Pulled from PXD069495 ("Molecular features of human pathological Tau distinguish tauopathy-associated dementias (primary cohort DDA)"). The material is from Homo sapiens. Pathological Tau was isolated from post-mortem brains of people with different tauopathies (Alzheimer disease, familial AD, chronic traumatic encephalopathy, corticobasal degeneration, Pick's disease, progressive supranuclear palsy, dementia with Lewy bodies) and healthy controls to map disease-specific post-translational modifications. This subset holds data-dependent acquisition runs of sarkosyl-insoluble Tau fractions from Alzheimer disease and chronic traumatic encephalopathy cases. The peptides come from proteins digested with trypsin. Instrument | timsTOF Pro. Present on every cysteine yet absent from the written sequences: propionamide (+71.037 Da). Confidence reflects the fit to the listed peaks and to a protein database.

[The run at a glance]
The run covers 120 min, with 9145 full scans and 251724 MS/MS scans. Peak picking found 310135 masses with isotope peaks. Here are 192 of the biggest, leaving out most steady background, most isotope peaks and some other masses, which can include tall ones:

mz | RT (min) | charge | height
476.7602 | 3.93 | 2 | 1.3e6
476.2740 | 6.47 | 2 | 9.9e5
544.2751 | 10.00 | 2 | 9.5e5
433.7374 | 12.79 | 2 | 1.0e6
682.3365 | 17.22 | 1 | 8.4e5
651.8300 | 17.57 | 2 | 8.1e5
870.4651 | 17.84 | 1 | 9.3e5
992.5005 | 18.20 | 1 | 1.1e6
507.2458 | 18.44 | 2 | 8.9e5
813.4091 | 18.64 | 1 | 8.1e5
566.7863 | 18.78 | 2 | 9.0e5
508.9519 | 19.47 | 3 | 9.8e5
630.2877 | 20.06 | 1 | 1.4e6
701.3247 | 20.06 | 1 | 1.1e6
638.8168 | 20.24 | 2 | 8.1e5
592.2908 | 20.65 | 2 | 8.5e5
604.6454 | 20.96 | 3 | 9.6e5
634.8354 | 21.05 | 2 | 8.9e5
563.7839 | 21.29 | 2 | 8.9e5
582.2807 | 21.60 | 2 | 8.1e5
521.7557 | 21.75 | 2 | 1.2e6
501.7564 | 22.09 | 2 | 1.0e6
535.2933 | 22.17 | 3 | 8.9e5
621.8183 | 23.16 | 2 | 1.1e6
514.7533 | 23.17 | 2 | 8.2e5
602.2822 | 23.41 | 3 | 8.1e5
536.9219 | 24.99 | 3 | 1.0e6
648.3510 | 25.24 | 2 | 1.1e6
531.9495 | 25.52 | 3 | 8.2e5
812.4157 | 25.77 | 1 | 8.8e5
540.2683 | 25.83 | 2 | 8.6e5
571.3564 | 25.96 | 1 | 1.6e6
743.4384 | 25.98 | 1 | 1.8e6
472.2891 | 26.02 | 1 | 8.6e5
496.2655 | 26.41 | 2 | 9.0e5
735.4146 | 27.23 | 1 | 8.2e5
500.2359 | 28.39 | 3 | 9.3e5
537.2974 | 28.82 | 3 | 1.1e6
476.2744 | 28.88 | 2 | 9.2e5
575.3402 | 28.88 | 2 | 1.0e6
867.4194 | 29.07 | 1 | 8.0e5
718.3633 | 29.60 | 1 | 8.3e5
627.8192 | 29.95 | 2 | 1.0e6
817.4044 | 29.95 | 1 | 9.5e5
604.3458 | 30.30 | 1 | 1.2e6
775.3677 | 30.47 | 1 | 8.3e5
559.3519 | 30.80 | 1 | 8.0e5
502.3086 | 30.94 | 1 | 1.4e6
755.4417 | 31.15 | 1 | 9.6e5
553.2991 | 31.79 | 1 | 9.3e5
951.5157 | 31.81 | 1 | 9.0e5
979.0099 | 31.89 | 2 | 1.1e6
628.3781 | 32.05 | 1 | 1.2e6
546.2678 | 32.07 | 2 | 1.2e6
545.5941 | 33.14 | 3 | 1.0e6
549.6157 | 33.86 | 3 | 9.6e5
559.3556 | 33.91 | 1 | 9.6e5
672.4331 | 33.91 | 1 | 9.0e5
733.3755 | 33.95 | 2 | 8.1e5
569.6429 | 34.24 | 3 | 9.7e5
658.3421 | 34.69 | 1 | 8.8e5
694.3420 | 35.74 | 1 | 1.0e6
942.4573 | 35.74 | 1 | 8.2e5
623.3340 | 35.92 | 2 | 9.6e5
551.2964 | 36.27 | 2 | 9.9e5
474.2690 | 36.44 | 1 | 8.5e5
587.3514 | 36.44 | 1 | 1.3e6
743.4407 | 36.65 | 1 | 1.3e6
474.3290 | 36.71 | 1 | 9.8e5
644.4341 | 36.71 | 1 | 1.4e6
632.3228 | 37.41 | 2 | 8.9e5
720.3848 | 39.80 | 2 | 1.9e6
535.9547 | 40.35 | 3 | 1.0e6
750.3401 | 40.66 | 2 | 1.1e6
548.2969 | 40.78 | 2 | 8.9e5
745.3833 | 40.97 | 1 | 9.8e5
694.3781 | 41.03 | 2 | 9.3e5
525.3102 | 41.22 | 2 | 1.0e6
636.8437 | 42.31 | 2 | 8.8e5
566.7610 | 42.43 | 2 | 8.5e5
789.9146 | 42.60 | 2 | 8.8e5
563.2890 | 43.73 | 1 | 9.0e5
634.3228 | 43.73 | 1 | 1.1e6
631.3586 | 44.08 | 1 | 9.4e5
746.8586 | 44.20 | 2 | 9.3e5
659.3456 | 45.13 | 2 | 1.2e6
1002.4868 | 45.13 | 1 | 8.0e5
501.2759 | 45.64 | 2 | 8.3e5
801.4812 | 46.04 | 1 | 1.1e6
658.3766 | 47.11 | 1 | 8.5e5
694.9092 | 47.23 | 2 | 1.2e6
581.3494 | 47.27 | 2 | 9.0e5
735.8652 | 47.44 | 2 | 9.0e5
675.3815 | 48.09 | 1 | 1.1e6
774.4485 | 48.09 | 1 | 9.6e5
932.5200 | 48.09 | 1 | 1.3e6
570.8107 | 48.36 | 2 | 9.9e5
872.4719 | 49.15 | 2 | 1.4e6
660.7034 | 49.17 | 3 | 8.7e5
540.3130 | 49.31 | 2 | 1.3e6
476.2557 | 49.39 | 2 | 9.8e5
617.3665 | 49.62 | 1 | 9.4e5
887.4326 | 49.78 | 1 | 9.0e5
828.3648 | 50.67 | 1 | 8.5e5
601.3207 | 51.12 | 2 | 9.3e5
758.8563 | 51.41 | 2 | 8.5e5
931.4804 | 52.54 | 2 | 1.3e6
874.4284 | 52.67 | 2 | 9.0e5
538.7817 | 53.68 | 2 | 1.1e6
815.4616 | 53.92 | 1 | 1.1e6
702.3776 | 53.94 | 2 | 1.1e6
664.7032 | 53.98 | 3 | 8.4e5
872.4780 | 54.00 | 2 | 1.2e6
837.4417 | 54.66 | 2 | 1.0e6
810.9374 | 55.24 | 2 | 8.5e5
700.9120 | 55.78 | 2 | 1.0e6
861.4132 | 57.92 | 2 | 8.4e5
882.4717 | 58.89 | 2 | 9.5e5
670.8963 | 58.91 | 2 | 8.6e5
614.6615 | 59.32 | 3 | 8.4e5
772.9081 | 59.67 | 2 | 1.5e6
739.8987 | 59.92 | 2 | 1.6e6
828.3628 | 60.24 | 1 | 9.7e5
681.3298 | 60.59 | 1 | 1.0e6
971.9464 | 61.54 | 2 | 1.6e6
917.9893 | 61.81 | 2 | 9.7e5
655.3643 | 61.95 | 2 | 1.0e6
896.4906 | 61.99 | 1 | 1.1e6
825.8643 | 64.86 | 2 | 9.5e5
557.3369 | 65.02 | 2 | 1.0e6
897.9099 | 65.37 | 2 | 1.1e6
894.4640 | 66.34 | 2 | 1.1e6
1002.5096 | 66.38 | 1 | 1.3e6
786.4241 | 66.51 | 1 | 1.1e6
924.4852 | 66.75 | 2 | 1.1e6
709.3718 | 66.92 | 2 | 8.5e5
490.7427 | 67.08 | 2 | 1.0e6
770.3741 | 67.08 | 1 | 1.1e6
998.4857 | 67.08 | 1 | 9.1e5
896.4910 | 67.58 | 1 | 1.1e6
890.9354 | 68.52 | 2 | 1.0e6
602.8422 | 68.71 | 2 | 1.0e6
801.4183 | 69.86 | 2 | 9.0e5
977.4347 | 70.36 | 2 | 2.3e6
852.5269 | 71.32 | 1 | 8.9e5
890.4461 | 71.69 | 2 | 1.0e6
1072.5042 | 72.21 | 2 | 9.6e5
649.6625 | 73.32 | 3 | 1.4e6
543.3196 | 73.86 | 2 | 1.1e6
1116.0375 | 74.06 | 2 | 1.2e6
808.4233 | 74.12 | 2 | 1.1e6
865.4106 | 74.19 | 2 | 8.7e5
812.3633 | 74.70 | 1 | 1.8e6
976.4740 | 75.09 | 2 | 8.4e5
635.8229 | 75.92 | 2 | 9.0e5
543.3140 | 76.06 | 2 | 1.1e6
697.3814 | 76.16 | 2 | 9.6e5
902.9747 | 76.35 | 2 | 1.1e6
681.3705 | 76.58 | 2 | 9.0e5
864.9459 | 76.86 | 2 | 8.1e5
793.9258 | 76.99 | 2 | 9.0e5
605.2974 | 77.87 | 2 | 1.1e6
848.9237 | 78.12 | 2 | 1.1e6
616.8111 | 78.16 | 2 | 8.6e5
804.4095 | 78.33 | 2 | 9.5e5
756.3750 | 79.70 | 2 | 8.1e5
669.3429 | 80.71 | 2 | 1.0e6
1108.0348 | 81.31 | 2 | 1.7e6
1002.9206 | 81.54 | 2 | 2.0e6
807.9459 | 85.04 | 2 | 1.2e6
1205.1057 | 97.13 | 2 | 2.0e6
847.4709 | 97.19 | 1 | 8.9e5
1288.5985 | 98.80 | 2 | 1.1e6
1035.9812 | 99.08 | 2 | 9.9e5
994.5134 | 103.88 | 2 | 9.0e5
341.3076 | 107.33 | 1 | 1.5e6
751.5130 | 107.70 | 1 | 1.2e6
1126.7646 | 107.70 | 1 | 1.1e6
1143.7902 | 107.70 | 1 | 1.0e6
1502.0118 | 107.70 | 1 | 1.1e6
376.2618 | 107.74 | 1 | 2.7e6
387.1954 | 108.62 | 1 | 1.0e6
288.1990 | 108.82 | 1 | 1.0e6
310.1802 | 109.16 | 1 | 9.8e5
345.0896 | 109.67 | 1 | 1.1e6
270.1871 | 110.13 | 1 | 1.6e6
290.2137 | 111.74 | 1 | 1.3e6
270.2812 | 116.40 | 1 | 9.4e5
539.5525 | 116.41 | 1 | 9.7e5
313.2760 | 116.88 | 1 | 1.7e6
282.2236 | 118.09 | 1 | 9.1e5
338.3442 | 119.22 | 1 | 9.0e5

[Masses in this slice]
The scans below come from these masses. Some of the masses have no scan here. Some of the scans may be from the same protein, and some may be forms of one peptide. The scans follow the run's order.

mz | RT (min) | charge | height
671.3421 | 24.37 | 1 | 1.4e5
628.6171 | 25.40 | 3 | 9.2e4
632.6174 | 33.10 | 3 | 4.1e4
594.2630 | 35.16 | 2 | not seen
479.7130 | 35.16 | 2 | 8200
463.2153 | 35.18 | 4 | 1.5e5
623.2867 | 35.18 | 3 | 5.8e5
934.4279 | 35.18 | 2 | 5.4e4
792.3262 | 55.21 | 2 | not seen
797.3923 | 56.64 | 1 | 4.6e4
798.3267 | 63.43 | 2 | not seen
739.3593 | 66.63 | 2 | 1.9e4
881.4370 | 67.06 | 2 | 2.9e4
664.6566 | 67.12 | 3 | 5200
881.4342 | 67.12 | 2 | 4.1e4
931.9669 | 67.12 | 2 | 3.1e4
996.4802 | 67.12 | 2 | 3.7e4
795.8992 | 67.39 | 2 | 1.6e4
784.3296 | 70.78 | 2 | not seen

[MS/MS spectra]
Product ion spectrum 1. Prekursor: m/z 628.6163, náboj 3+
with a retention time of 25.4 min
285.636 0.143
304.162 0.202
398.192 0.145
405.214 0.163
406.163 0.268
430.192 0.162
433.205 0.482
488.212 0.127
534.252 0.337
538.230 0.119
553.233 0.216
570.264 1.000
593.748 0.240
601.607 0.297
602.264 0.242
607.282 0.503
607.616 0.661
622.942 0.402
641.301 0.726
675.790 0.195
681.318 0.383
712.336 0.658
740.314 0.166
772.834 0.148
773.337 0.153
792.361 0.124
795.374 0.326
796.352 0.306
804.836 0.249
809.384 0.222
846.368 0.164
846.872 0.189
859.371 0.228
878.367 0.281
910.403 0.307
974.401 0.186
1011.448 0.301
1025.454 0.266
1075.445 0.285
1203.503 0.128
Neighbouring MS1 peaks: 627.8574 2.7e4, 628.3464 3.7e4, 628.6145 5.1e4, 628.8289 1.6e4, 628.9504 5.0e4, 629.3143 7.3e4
Best hit: KFEEFQTDM(ox)AAHEER (confidence 99%)
Interpreted peaks: y2 (304.162), y3 (433.205), y4 (570.264), y4^2+ (285.636), y5 (641.301), y6 (712.336), y7 (859.371), y7^2+ (430.192), y8 (974.401), y9 (1075.445), y9^2+ (538.230), y10 (1203.503), y10^2+ (602.264), y11^2+ (675.790), y12^2+ (740.314), y13^2+ (804.836), y14^2+ (878.367), b3 (405.214), b4 (534.252), b5 (681.318), b6 (809.384), b8 (1025.454), y4-NH3 (553.233), y7-CH4SO (795.374), y7-CH4SO^2+ (398.192), y8-CH4SO (910.403), y9-CH4SO (1011.448), y10-NH3^2+ (593.748), y13-CH4SO^2+ (772.834), b6-NH3 (792.361), b14-H2O^2+ (846.368), precursor-CH4SO^3+ (607.282), precursor-NH3^3+ (622.942), int(FEE) (406.163), precursor-CH4SO^3+ 13C (607.616), y13-CH4SO^2+ 13C (773.337), b14-H2O^2+ 13C (846.872)

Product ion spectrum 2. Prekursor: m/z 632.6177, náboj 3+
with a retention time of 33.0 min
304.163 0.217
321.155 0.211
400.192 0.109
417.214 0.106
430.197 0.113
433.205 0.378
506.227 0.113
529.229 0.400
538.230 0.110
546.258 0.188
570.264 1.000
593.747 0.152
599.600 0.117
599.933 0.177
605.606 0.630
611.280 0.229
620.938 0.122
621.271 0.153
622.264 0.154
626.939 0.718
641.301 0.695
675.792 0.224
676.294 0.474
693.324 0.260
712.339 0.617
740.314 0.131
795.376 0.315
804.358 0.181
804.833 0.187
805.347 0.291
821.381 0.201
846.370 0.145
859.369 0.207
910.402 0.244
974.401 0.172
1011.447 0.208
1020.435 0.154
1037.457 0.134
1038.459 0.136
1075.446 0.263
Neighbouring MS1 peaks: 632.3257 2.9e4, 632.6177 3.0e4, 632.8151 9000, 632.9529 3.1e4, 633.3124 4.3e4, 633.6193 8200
Best hit: K(fo)FEEFQTDMAAHEER (confidence 15%); alternatively (fo)-KFEEFQTDMAAHEER (confidence 5%); alternatively KFEEFQT(fo)DMAAHEER (confidence 5%)
The peaks do not settle the modification site.
Interpreted peaks (best match): y4 (570.264), y5 (641.301), y5^2+ (321.155), y6 (712.339), b2 (304.163), b3 (433.205), precursor-NH3^3+ (626.939), int(EFQT) (506.227)

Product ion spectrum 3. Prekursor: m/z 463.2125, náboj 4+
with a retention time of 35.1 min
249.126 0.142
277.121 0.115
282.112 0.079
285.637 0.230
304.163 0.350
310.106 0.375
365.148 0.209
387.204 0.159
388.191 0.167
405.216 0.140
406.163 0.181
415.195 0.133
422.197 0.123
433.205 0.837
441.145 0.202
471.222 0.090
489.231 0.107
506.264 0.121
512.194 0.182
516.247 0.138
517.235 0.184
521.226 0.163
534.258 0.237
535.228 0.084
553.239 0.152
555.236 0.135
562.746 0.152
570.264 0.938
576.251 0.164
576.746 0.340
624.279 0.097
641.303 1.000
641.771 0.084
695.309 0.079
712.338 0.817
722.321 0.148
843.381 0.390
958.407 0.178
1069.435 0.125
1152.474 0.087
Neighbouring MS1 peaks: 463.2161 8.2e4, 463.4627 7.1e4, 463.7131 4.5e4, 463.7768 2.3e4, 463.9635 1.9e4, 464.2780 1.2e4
Relative to scan 1, this peptide measures about 34.01 Da lighter. Shared peaks include that scan's b3, b4, y2, y3, y4, y4^2+, y5 and y6. Moved by the same mass, divided by the ion's charge: scan 1's y9^2+ to 521.226.
Best hit: KFEEFQT(-h2o)DMAAHEER (confidence 80%); alternatively KFEEFQTD(-h2o)MAAHEER (confidence 5%)
The peaks do not settle the modification site.
Interpreted peaks (best match): y2 (304.163), y3 (433.205), y4 (570.264), y4^2+ (285.637), y5 (641.303), y6 (712.338), y7 (843.381), y7^2+ (422.197), y8 (958.407), y9^2+ (521.226), b3 (405.216), b4 (534.258), y3-H2O (415.195), y4-NH3 (553.239), y4-NH3^2+ (277.121), y5-NH3 (624.279), y6-NH3 (695.309), y10-NH3 (1152.474), y10-H2O^2+ (576.251), y10-NH3^2+ (576.746), b3-H2O (387.204), b3-NH3 (388.191), b4-H2O (516.247), b4-NH3 (517.235), a4 (506.264), int(FEE) (406.163)

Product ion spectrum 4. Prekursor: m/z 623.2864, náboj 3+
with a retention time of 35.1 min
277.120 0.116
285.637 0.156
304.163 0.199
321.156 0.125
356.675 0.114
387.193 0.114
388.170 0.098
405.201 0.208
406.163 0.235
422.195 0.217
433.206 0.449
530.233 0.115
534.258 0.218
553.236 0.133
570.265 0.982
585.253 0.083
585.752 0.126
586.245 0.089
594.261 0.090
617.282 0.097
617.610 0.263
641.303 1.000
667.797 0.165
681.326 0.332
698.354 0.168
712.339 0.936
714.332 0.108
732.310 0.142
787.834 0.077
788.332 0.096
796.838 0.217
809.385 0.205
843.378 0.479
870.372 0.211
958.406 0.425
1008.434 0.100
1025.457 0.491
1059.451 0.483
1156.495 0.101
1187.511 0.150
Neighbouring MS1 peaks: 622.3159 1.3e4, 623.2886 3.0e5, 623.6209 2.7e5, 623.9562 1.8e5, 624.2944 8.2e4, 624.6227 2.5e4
Compared with scan 1, the neutral mass is about 15.99 Da lighter. The peaks in common include that scan's b6, b8, y2, y3, y4, y4^2+, y5 and y6. Moved by the same mass, divided by the ion's charge: that scan's y7 to 843.378, y7^2+ to 422.195, y8 to 958.406, y9 to 1059.451, y9^2+ to 530.233.
Best hit: KFEEFQTDMAAHEER (confidence 99%)
Interpreted peaks: y2 (304.163), y3 (433.206), y4 (570.265), y4^2+ (285.637), y5 (641.303), y5^2+ (321.156), y6 (712.339), y6^2+ (356.675), y7 (843.378), y7^2+ (422.195), y8 (958.406), y9 (1059.451), y9^2+ (530.233), y10 (1187.511), y10^2+ (594.261), y11^2+ (667.797), y12^2+ (732.310), y13^2+ (796.838), y14^2+ (870.372), b4 (534.258), b5 (681.326), b6 (809.385), b6^2+ (405.201), b8 (1025.457), b9 (1156.495), y4-NH3 (553.236), y4-NH3^2+ (277.120), y10-H2O^2+ (585.253), y10-NH3^2+ (585.752), y13-H2O^2+ (787.834), y13-NH3^2+ (788.332), b8-NH3 (1008.434), precursor-H2O^3+ (617.282), precursor-NH3^3+ (617.610), int(FEE) (406.163)

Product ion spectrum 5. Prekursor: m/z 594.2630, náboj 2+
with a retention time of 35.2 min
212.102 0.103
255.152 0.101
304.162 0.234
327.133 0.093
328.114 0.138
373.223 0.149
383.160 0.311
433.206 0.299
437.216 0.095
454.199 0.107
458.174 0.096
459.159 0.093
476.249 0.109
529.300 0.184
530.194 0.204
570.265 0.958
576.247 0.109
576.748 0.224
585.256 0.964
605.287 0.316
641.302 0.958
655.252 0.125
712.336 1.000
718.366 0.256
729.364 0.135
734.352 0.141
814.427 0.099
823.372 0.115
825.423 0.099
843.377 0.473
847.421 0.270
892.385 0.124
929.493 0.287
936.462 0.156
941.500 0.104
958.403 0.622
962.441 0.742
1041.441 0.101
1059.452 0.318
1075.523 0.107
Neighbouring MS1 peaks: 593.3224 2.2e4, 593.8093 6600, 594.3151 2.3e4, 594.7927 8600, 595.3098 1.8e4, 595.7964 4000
Relative to scan 4, this peptide measures about 680.33 Da lighter. The peaks in common include that scan's y2, y3, y4, y5, y6, y7, y8 and y9.
Best hit: QTDMAAHEER (confidence 99%)
Interpreted peaks: y2 (304.162), y3 (433.206), y4 (570.265), y5 (641.302), y6 (712.336), y7 (843.377), y8 (958.403), y9 (1059.452), y9-H2O (1041.441), b2-H2O (212.102), b3-H2O (327.133), b3-NH3 (328.114), b4-H2O (458.174), b4-NH3 (459.159), b5-NH3 (530.194), precursor-H2O^2+ (585.256)

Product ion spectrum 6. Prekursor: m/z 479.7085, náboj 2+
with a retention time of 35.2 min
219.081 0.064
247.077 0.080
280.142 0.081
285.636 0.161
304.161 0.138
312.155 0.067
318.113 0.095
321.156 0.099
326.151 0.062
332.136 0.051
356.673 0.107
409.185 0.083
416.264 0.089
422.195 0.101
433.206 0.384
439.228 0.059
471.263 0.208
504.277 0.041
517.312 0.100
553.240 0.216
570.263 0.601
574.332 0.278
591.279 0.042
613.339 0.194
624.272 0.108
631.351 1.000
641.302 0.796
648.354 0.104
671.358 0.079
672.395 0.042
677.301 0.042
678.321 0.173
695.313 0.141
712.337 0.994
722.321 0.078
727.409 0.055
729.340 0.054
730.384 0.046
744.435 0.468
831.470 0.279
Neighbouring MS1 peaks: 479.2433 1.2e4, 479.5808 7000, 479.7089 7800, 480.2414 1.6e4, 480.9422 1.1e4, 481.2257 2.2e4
Relative to scan 5, this peptide measures about 229.11 Da lighter. Shared peaks include that scan's y2, y3, y4, y5 and y6.
Best hit: DMAAHEER (confidence 99%)
Interpreted peaks: y2 (304.161), y3 (433.206), y4 (570.263), y4^2+ (285.636), y5 (641.302), y5^2+ (321.156), y6 (712.337), y6^2+ (356.673), y7^2+ (422.195), b2 (247.077), b3 (318.113), y4-NH3 (553.240), y5-NH3 (624.272), y6-NH3 (695.313), a2 (219.081), int(AAH) (280.142), int(AAHE) (409.185)

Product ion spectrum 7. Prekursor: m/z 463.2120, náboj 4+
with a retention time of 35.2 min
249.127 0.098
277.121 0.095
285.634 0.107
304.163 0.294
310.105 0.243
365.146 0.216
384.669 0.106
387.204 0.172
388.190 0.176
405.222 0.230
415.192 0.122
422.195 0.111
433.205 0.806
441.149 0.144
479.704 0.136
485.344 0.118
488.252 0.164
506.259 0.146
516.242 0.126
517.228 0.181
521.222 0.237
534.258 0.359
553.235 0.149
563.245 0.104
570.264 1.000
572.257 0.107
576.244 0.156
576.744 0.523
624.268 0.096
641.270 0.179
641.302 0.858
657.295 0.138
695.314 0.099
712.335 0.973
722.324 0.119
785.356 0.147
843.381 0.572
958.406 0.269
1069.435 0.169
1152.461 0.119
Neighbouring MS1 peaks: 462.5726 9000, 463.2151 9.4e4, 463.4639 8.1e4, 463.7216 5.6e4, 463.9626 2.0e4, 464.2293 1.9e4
Against scan 4, the neutral mass is about 18.02 Da lighter. Shared peaks include scan 4's y3, y4, y4^2+, y5, y6, y7, y7^2+ and y8. Moved by the same mass, divided by the ion's charge: scan 4's y9^2+ to 521.222.
Best hit: KFEEFQT(-h2o)DMAAHEER (confidence 90%)
Interpreted peaks: y2 (304.163), y3 (433.205), y4 (570.264), y4^2+ (285.634), y5 (641.302), y6 (712.335), y7 (843.381), y7^2+ (422.195), y8 (958.406), y8^2+ (479.704), y9^2+ (521.222), b4 (534.258), y3-H2O (415.192), y4-NH3 (553.235), y4-NH3^2+ (277.121), y5-NH3 (624.268), y6-NH3 (695.314), y10-NH3 (1152.461), y10-H2O^2+ (576.244), y10-NH3^2+ (576.744), b3-H2O (387.204), b3-NH3 (388.190), b4-H2O (516.242), b4-NH3 (517.228), a4 (506.259)

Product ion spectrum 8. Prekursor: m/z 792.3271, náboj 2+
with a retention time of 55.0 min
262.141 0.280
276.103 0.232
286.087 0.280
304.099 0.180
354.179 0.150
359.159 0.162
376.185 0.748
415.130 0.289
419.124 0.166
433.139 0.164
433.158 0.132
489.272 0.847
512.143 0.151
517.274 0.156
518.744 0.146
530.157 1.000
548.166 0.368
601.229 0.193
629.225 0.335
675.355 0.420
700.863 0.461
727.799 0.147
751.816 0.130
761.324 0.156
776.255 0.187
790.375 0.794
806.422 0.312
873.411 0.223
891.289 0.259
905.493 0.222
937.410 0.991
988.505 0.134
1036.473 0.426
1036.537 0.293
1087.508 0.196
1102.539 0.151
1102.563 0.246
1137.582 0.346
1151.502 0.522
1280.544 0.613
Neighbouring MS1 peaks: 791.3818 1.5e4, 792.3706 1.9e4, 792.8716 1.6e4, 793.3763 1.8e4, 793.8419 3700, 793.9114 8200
Best hit: ECEDVM(ox)DWINDK (confidence 99%)
Interpreted peaks: y2 (262.141), y3 (376.185), y4 (489.272), y5 (675.355), y6 (790.375), y7 (937.410), y8 (1036.473), y8^2+ (518.744), y9 (1151.502), y10 (1280.544), y11^2+ (727.799), b2 (304.099), b3 (433.139), b4 (548.166), y3-NH3 (359.159), y7-CH4SO (873.411), y9-CH4SO (1087.508), b2-H2O (286.087), b3-H2O (415.130), b4-H2O (530.157), b5-H2O (629.225), b6-H2O (776.255), b7-H2O (891.289), a2 (276.103), int(CED) (419.124)

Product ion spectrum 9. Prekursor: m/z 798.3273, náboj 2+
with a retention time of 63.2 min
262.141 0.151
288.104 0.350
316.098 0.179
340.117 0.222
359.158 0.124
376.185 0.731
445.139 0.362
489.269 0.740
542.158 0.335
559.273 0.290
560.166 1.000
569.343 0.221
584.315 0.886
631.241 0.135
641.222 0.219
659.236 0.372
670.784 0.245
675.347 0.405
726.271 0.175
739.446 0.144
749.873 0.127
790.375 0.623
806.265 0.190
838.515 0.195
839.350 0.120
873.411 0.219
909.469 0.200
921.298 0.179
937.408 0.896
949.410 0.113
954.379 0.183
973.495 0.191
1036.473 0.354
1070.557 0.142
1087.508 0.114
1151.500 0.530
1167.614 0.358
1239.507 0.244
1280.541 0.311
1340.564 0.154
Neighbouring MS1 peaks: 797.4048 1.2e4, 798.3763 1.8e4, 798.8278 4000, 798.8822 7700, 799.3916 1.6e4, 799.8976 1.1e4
Best hit: unidentified

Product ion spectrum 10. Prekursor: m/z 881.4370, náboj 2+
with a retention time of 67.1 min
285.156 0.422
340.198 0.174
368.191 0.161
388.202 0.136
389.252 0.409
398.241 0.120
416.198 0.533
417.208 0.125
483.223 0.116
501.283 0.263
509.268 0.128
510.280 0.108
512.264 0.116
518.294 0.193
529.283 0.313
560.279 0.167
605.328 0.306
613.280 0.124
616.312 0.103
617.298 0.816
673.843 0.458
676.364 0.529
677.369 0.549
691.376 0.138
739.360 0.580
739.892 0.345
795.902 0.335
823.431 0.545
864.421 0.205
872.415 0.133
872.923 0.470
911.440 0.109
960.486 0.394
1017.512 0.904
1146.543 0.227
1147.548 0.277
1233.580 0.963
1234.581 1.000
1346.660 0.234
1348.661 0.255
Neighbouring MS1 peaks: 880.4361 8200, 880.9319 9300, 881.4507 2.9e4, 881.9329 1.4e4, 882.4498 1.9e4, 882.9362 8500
Best hit: GNLMISEGHFASETIR (confidence 99%)
Interpreted peaks: y3 (389.252), y4 (518.294), y5 (605.328), y6 (676.364), y7 (823.431), y8 (960.486), y9 (1017.512), y10 (1146.543), y11 (1233.580), y11^2+ (617.298), y12 (1346.660), y12^2+ (673.843), y13^2+ (739.360), y14^2+ (795.902), b3 (285.156), b4 (416.198), b5 (529.283), b6 (616.312), a4 (388.202), a5 (501.283), precursor-NH3^2+ (872.923), y10 13C (1147.548), y11 13C (1234.581)

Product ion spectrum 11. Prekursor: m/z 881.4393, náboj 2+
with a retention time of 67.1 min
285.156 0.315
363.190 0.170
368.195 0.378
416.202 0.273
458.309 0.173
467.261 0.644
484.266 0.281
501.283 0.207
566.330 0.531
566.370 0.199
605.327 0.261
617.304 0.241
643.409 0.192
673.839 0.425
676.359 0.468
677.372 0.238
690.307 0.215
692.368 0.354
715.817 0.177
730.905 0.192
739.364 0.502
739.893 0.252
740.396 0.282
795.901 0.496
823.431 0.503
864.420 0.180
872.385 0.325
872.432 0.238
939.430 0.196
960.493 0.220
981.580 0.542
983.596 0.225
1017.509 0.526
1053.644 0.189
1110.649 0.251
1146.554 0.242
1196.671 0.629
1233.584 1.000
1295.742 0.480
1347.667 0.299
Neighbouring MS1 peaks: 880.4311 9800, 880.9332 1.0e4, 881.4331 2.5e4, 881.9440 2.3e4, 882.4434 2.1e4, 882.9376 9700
The same precursor as scan 10 and at about the same time. Shared peaks include scan 10's y8, y9, y10, y11, y11^2+, y12^2+, y13^2+ and y14^2+.
Best hit: GNLMISEGHFASETIR (confidence 99%)
Interpreted peaks: y5 (605.327), y6 (676.359), y7 (823.431), y8 (960.493), y9 (1017.509), y10 (1146.554), y11 (1233.584), y11^2+ (617.304), y12^2+ (673.839), y13^2+ (739.364), y14^2+ (795.901), b3 (285.156), b4 (416.202), b9 (939.430), precursor-H2O^2+ (872.432)

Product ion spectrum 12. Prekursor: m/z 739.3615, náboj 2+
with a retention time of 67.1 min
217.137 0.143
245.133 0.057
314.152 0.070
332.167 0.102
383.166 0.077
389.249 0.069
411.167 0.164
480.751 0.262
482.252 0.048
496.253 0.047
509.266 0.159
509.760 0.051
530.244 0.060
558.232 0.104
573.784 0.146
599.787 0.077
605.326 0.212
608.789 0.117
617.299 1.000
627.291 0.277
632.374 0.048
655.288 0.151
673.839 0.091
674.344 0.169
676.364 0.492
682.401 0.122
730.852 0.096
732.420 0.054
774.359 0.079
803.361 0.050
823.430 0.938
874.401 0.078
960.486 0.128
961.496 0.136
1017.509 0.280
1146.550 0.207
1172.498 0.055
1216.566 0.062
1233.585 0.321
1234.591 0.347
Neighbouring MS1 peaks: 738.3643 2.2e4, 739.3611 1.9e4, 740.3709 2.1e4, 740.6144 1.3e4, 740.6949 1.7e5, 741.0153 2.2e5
Compared with scan 10, the neutral mass is about 284.15 Da lighter. Shared peaks include scan 10's y6, y7, y8, y9, y10, y11, y11^2+ and y12^2+. Moved by the same mass: that scan's b5 to 245.133 (b2 here), b6 to 332.167 (b3 here).
Best hit: MISEGHFASETIR (confidence 99%)
Interpreted peaks: y3 (389.249), y5 (605.326), y6 (676.364), y7 (823.430), y8 (960.486), y8^2+ (480.751), y9 (1017.509), y9^2+ (509.266), y10 (1146.550), y10^2+ (573.784), y11 (1233.585), y11^2+ (617.299), y12^2+ (673.839), b2 (245.133), b3 (332.167), b6 (655.288), y11-NH3 (1216.566), y11-NH3^2+ (608.789), b3-H2O (314.152), b11-H2O (1172.498), a2 (217.137), a6 (627.291), precursor-NH3^2+ (730.852), y8 13C (961.496), y11 13C (1234.591)

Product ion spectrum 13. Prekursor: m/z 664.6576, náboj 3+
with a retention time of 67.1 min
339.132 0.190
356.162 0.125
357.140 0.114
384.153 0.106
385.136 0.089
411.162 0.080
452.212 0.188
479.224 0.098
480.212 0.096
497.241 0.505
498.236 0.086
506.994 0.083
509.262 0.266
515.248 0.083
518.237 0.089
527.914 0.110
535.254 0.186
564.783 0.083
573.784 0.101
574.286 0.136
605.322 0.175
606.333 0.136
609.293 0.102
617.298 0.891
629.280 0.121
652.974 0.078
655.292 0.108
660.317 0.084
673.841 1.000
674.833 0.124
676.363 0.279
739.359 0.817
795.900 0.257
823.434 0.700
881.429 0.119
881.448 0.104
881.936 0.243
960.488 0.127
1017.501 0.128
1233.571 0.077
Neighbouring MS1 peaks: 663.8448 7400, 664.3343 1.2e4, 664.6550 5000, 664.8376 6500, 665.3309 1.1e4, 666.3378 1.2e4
Against scan 11, this peptide measures about 230.09 Da heavier. The two peak together, so the shorter may have broken off the longer in the ion source. Shared peaks include scan 11's y7, y8, y9, y11, y11^2+, y12^2+, y13^2+ and y14^2+. Moved by the same mass: scan 11's b3 to 515.248 (b5 here).
Best hit: ETGNLMISEGHFASETIR (confidence 99%)
Interpreted peaks: y5 (605.322), y6 (676.363), y7 (823.434), y8 (960.488), y9 (1017.501), y9^2+ (509.262), y10^2+ (573.784), y11 (1233.571), y11^2+ (617.298), y12^2+ (673.841), y13^2+ (739.359), y14^2+ (795.900), y16^2+ (881.429), b5 (515.248), y10-H2O^2+ (564.783), b4-H2O (384.153), b4-NH3 (385.136), b5-H2O (497.241), int(SEGH) (411.162), y10^2+ 13C (574.286), y16^2+ 13C (881.936)

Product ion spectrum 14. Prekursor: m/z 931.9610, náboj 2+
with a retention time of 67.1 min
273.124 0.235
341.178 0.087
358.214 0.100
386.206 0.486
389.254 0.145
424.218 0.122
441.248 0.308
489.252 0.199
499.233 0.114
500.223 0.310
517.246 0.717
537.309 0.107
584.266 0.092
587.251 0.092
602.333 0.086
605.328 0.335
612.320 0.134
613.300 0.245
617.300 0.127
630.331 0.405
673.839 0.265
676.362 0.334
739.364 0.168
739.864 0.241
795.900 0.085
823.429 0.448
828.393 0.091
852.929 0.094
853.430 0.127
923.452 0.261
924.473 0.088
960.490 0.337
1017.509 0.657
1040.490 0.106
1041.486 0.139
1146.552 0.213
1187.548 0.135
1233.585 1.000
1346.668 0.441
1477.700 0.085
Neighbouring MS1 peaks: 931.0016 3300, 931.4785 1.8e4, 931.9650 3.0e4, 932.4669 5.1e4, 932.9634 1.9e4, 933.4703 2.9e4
Compared with scan 11, this peptide measures about 101.04 Da heavier. The peaks in common include that scan's y8, y9, y10, y11, y11^2+, y12^2+, y13^2+ and y14^2+. Moved by the same mass: that scan's b3 to 386.206 (b4 here), b4 to 517.246 (b5 here), b9 to 1040.490 (b10 here).
Best hit: TGNLMISEGHFASETIR (confidence 99%)
Interpreted peaks: y3 (389.254), y5 (605.328), y6 (676.362), y7 (823.429), y8 (960.490), y9 (1017.509), y10 (1146.552), y11 (1233.585), y11^2+ (617.300), y12 (1346.668), y12^2+ (673.839), y13 (1477.700), y13^2+ (739.364), y14^2+ (795.900), y15^2+ (852.929), b3 (273.124), b4 (386.206), b5 (517.246), b6 (630.331), b10 (1040.490), b11 (1187.548), b5-H2O (499.233), b5-NH3 (500.223), b6-H2O (612.320), b6-NH3 (613.300), b8-H2O (828.393), a5 (489.252), a6 (602.333), precursor-NH3^2+ (923.452), int(LMI) (358.214), y13^2+ 13C (739.864), y15^2+ 13C (853.430)

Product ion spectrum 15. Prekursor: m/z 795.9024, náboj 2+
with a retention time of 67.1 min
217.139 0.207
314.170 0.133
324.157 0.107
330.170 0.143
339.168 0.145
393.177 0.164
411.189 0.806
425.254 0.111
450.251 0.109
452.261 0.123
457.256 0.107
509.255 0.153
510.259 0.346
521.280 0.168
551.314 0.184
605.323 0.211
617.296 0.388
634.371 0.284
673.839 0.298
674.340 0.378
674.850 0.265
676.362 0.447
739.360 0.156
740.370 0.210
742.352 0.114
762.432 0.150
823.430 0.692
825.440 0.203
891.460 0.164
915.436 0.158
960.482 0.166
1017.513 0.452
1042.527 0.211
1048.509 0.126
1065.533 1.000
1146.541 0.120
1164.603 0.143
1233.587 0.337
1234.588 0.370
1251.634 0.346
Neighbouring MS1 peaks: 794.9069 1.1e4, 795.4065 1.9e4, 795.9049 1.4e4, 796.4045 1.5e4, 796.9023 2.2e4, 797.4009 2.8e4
Relative to scan 12, the neutral mass is about 113.08 Da heavier. The peaks in common include that scan's y7, y8, y9, y9^2+, y10, y11, y11^2+ and y12^2+.
Best hit: LMISEGHFASETIR (confidence 99%)
Interpreted peaks: y5 (605.323), y6 (676.362), y7 (823.430), y8 (960.482), y9 (1017.513), y9^2+ (509.255), y10 (1146.541), y11 (1233.587), y11^2+ (617.296), y12^2+ (673.839), y13^2+ (739.360), b8 (915.436), a2 (217.139), y12^2+ 13C (674.340), y11 13C (1234.588)

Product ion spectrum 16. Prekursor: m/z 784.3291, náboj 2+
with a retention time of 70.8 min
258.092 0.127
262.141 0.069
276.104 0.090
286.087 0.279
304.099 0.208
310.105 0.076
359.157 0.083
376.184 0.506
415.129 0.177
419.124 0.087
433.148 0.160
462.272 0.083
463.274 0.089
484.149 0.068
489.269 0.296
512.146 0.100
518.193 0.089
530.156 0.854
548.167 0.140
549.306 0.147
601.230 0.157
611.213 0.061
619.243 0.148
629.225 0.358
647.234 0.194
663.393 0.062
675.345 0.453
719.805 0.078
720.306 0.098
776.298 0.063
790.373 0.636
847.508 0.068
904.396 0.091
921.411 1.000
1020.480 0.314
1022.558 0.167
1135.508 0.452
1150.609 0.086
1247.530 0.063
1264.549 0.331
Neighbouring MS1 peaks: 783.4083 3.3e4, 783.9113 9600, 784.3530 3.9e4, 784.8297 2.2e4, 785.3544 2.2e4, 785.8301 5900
Against scan 8, the neutral mass is about 16.00 Da lighter. Recurring here: that scan's b2, b4, y2, y3, y4, y5 and y6. Moved by the same mass, divided by the ion's charge: scan 8's y7 to 921.411, y8 to 1020.480, y9 to 1135.508, y10 to 1264.549, y11^2+ to 719.805.
Best hit: ECEDVMDWINDK (confidence 99%)
Interpreted peaks: y2 (262.141), y3 (376.184), y4 (489.269), y5 (675.345), y6 (790.373), y7 (921.411), y8 (1020.480), y9 (1135.508), y10 (1264.549), y11^2+ (719.805), b2 (304.099), b4 (548.167), b5 (647.234), y3-NH3 (359.157), y7-NH3 (904.396), y10-NH3 (1247.530), b2-H2O (286.087), b3-H2O (415.129), b4-H2O (530.156), b5-H2O (629.225), a2 (276.104), a5 (619.243), int(CED) (419.124), int(CEDV) (518.193), y11^2+ 13C (720.306)

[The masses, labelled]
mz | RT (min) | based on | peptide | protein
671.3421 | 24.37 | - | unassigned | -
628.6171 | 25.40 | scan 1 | KFEEFQTDM(ox)AAHEER | SPTAN1
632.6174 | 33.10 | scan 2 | K(fo)FEEFQTDMAAHEER (only a guess) | SPTAN1, if the peptide is right
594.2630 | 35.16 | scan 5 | QTDMAAHEER | SPTAN1
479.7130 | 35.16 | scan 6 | DMAAHEER | SPTAN1
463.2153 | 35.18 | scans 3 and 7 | KFEEFQT(-h2o)DMAAHEER | SPTAN1
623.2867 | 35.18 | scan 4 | KFEEFQTDMAAHEER | SPTAN1
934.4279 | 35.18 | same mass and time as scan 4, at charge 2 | KFEEFQTDMAAHEER | SPTAN1
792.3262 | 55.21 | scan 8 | ECEDVM(ox)DWINDK | SPTAN1
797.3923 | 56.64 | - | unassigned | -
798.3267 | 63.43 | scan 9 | unassigned | -
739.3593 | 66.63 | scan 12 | MISEGHFASETIR | SPTAN1
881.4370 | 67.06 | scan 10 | GNLMISEGHFASETIR | SPTAN1
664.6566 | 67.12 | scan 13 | ETGNLMISEGHFASETIR | SPTAN1
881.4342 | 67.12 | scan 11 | GNLMISEGHFASETIR | SPTAN1
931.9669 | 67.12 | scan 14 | TGNLMISEGHFASETIR | SPTAN1
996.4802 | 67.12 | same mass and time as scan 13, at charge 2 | ETGNLMISEGHFASETIR | SPTAN1
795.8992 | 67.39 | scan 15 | LMISEGHFASETIR | SPTAN1
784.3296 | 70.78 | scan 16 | ECEDVMDWINDK | SPTAN1

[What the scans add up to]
- Scans 1, 3, 4, 5, 6, 7, 8, 10, 11, 12, 13, 14, 15 and 16: 9 peptides of Spectrin alpha chain, non-erythrocytic 1 (SPTAN1, Q13813). These scans cover residues 104-121, 157-168 and 190-204 of its 2472 residues. Scan 2 may belong here too.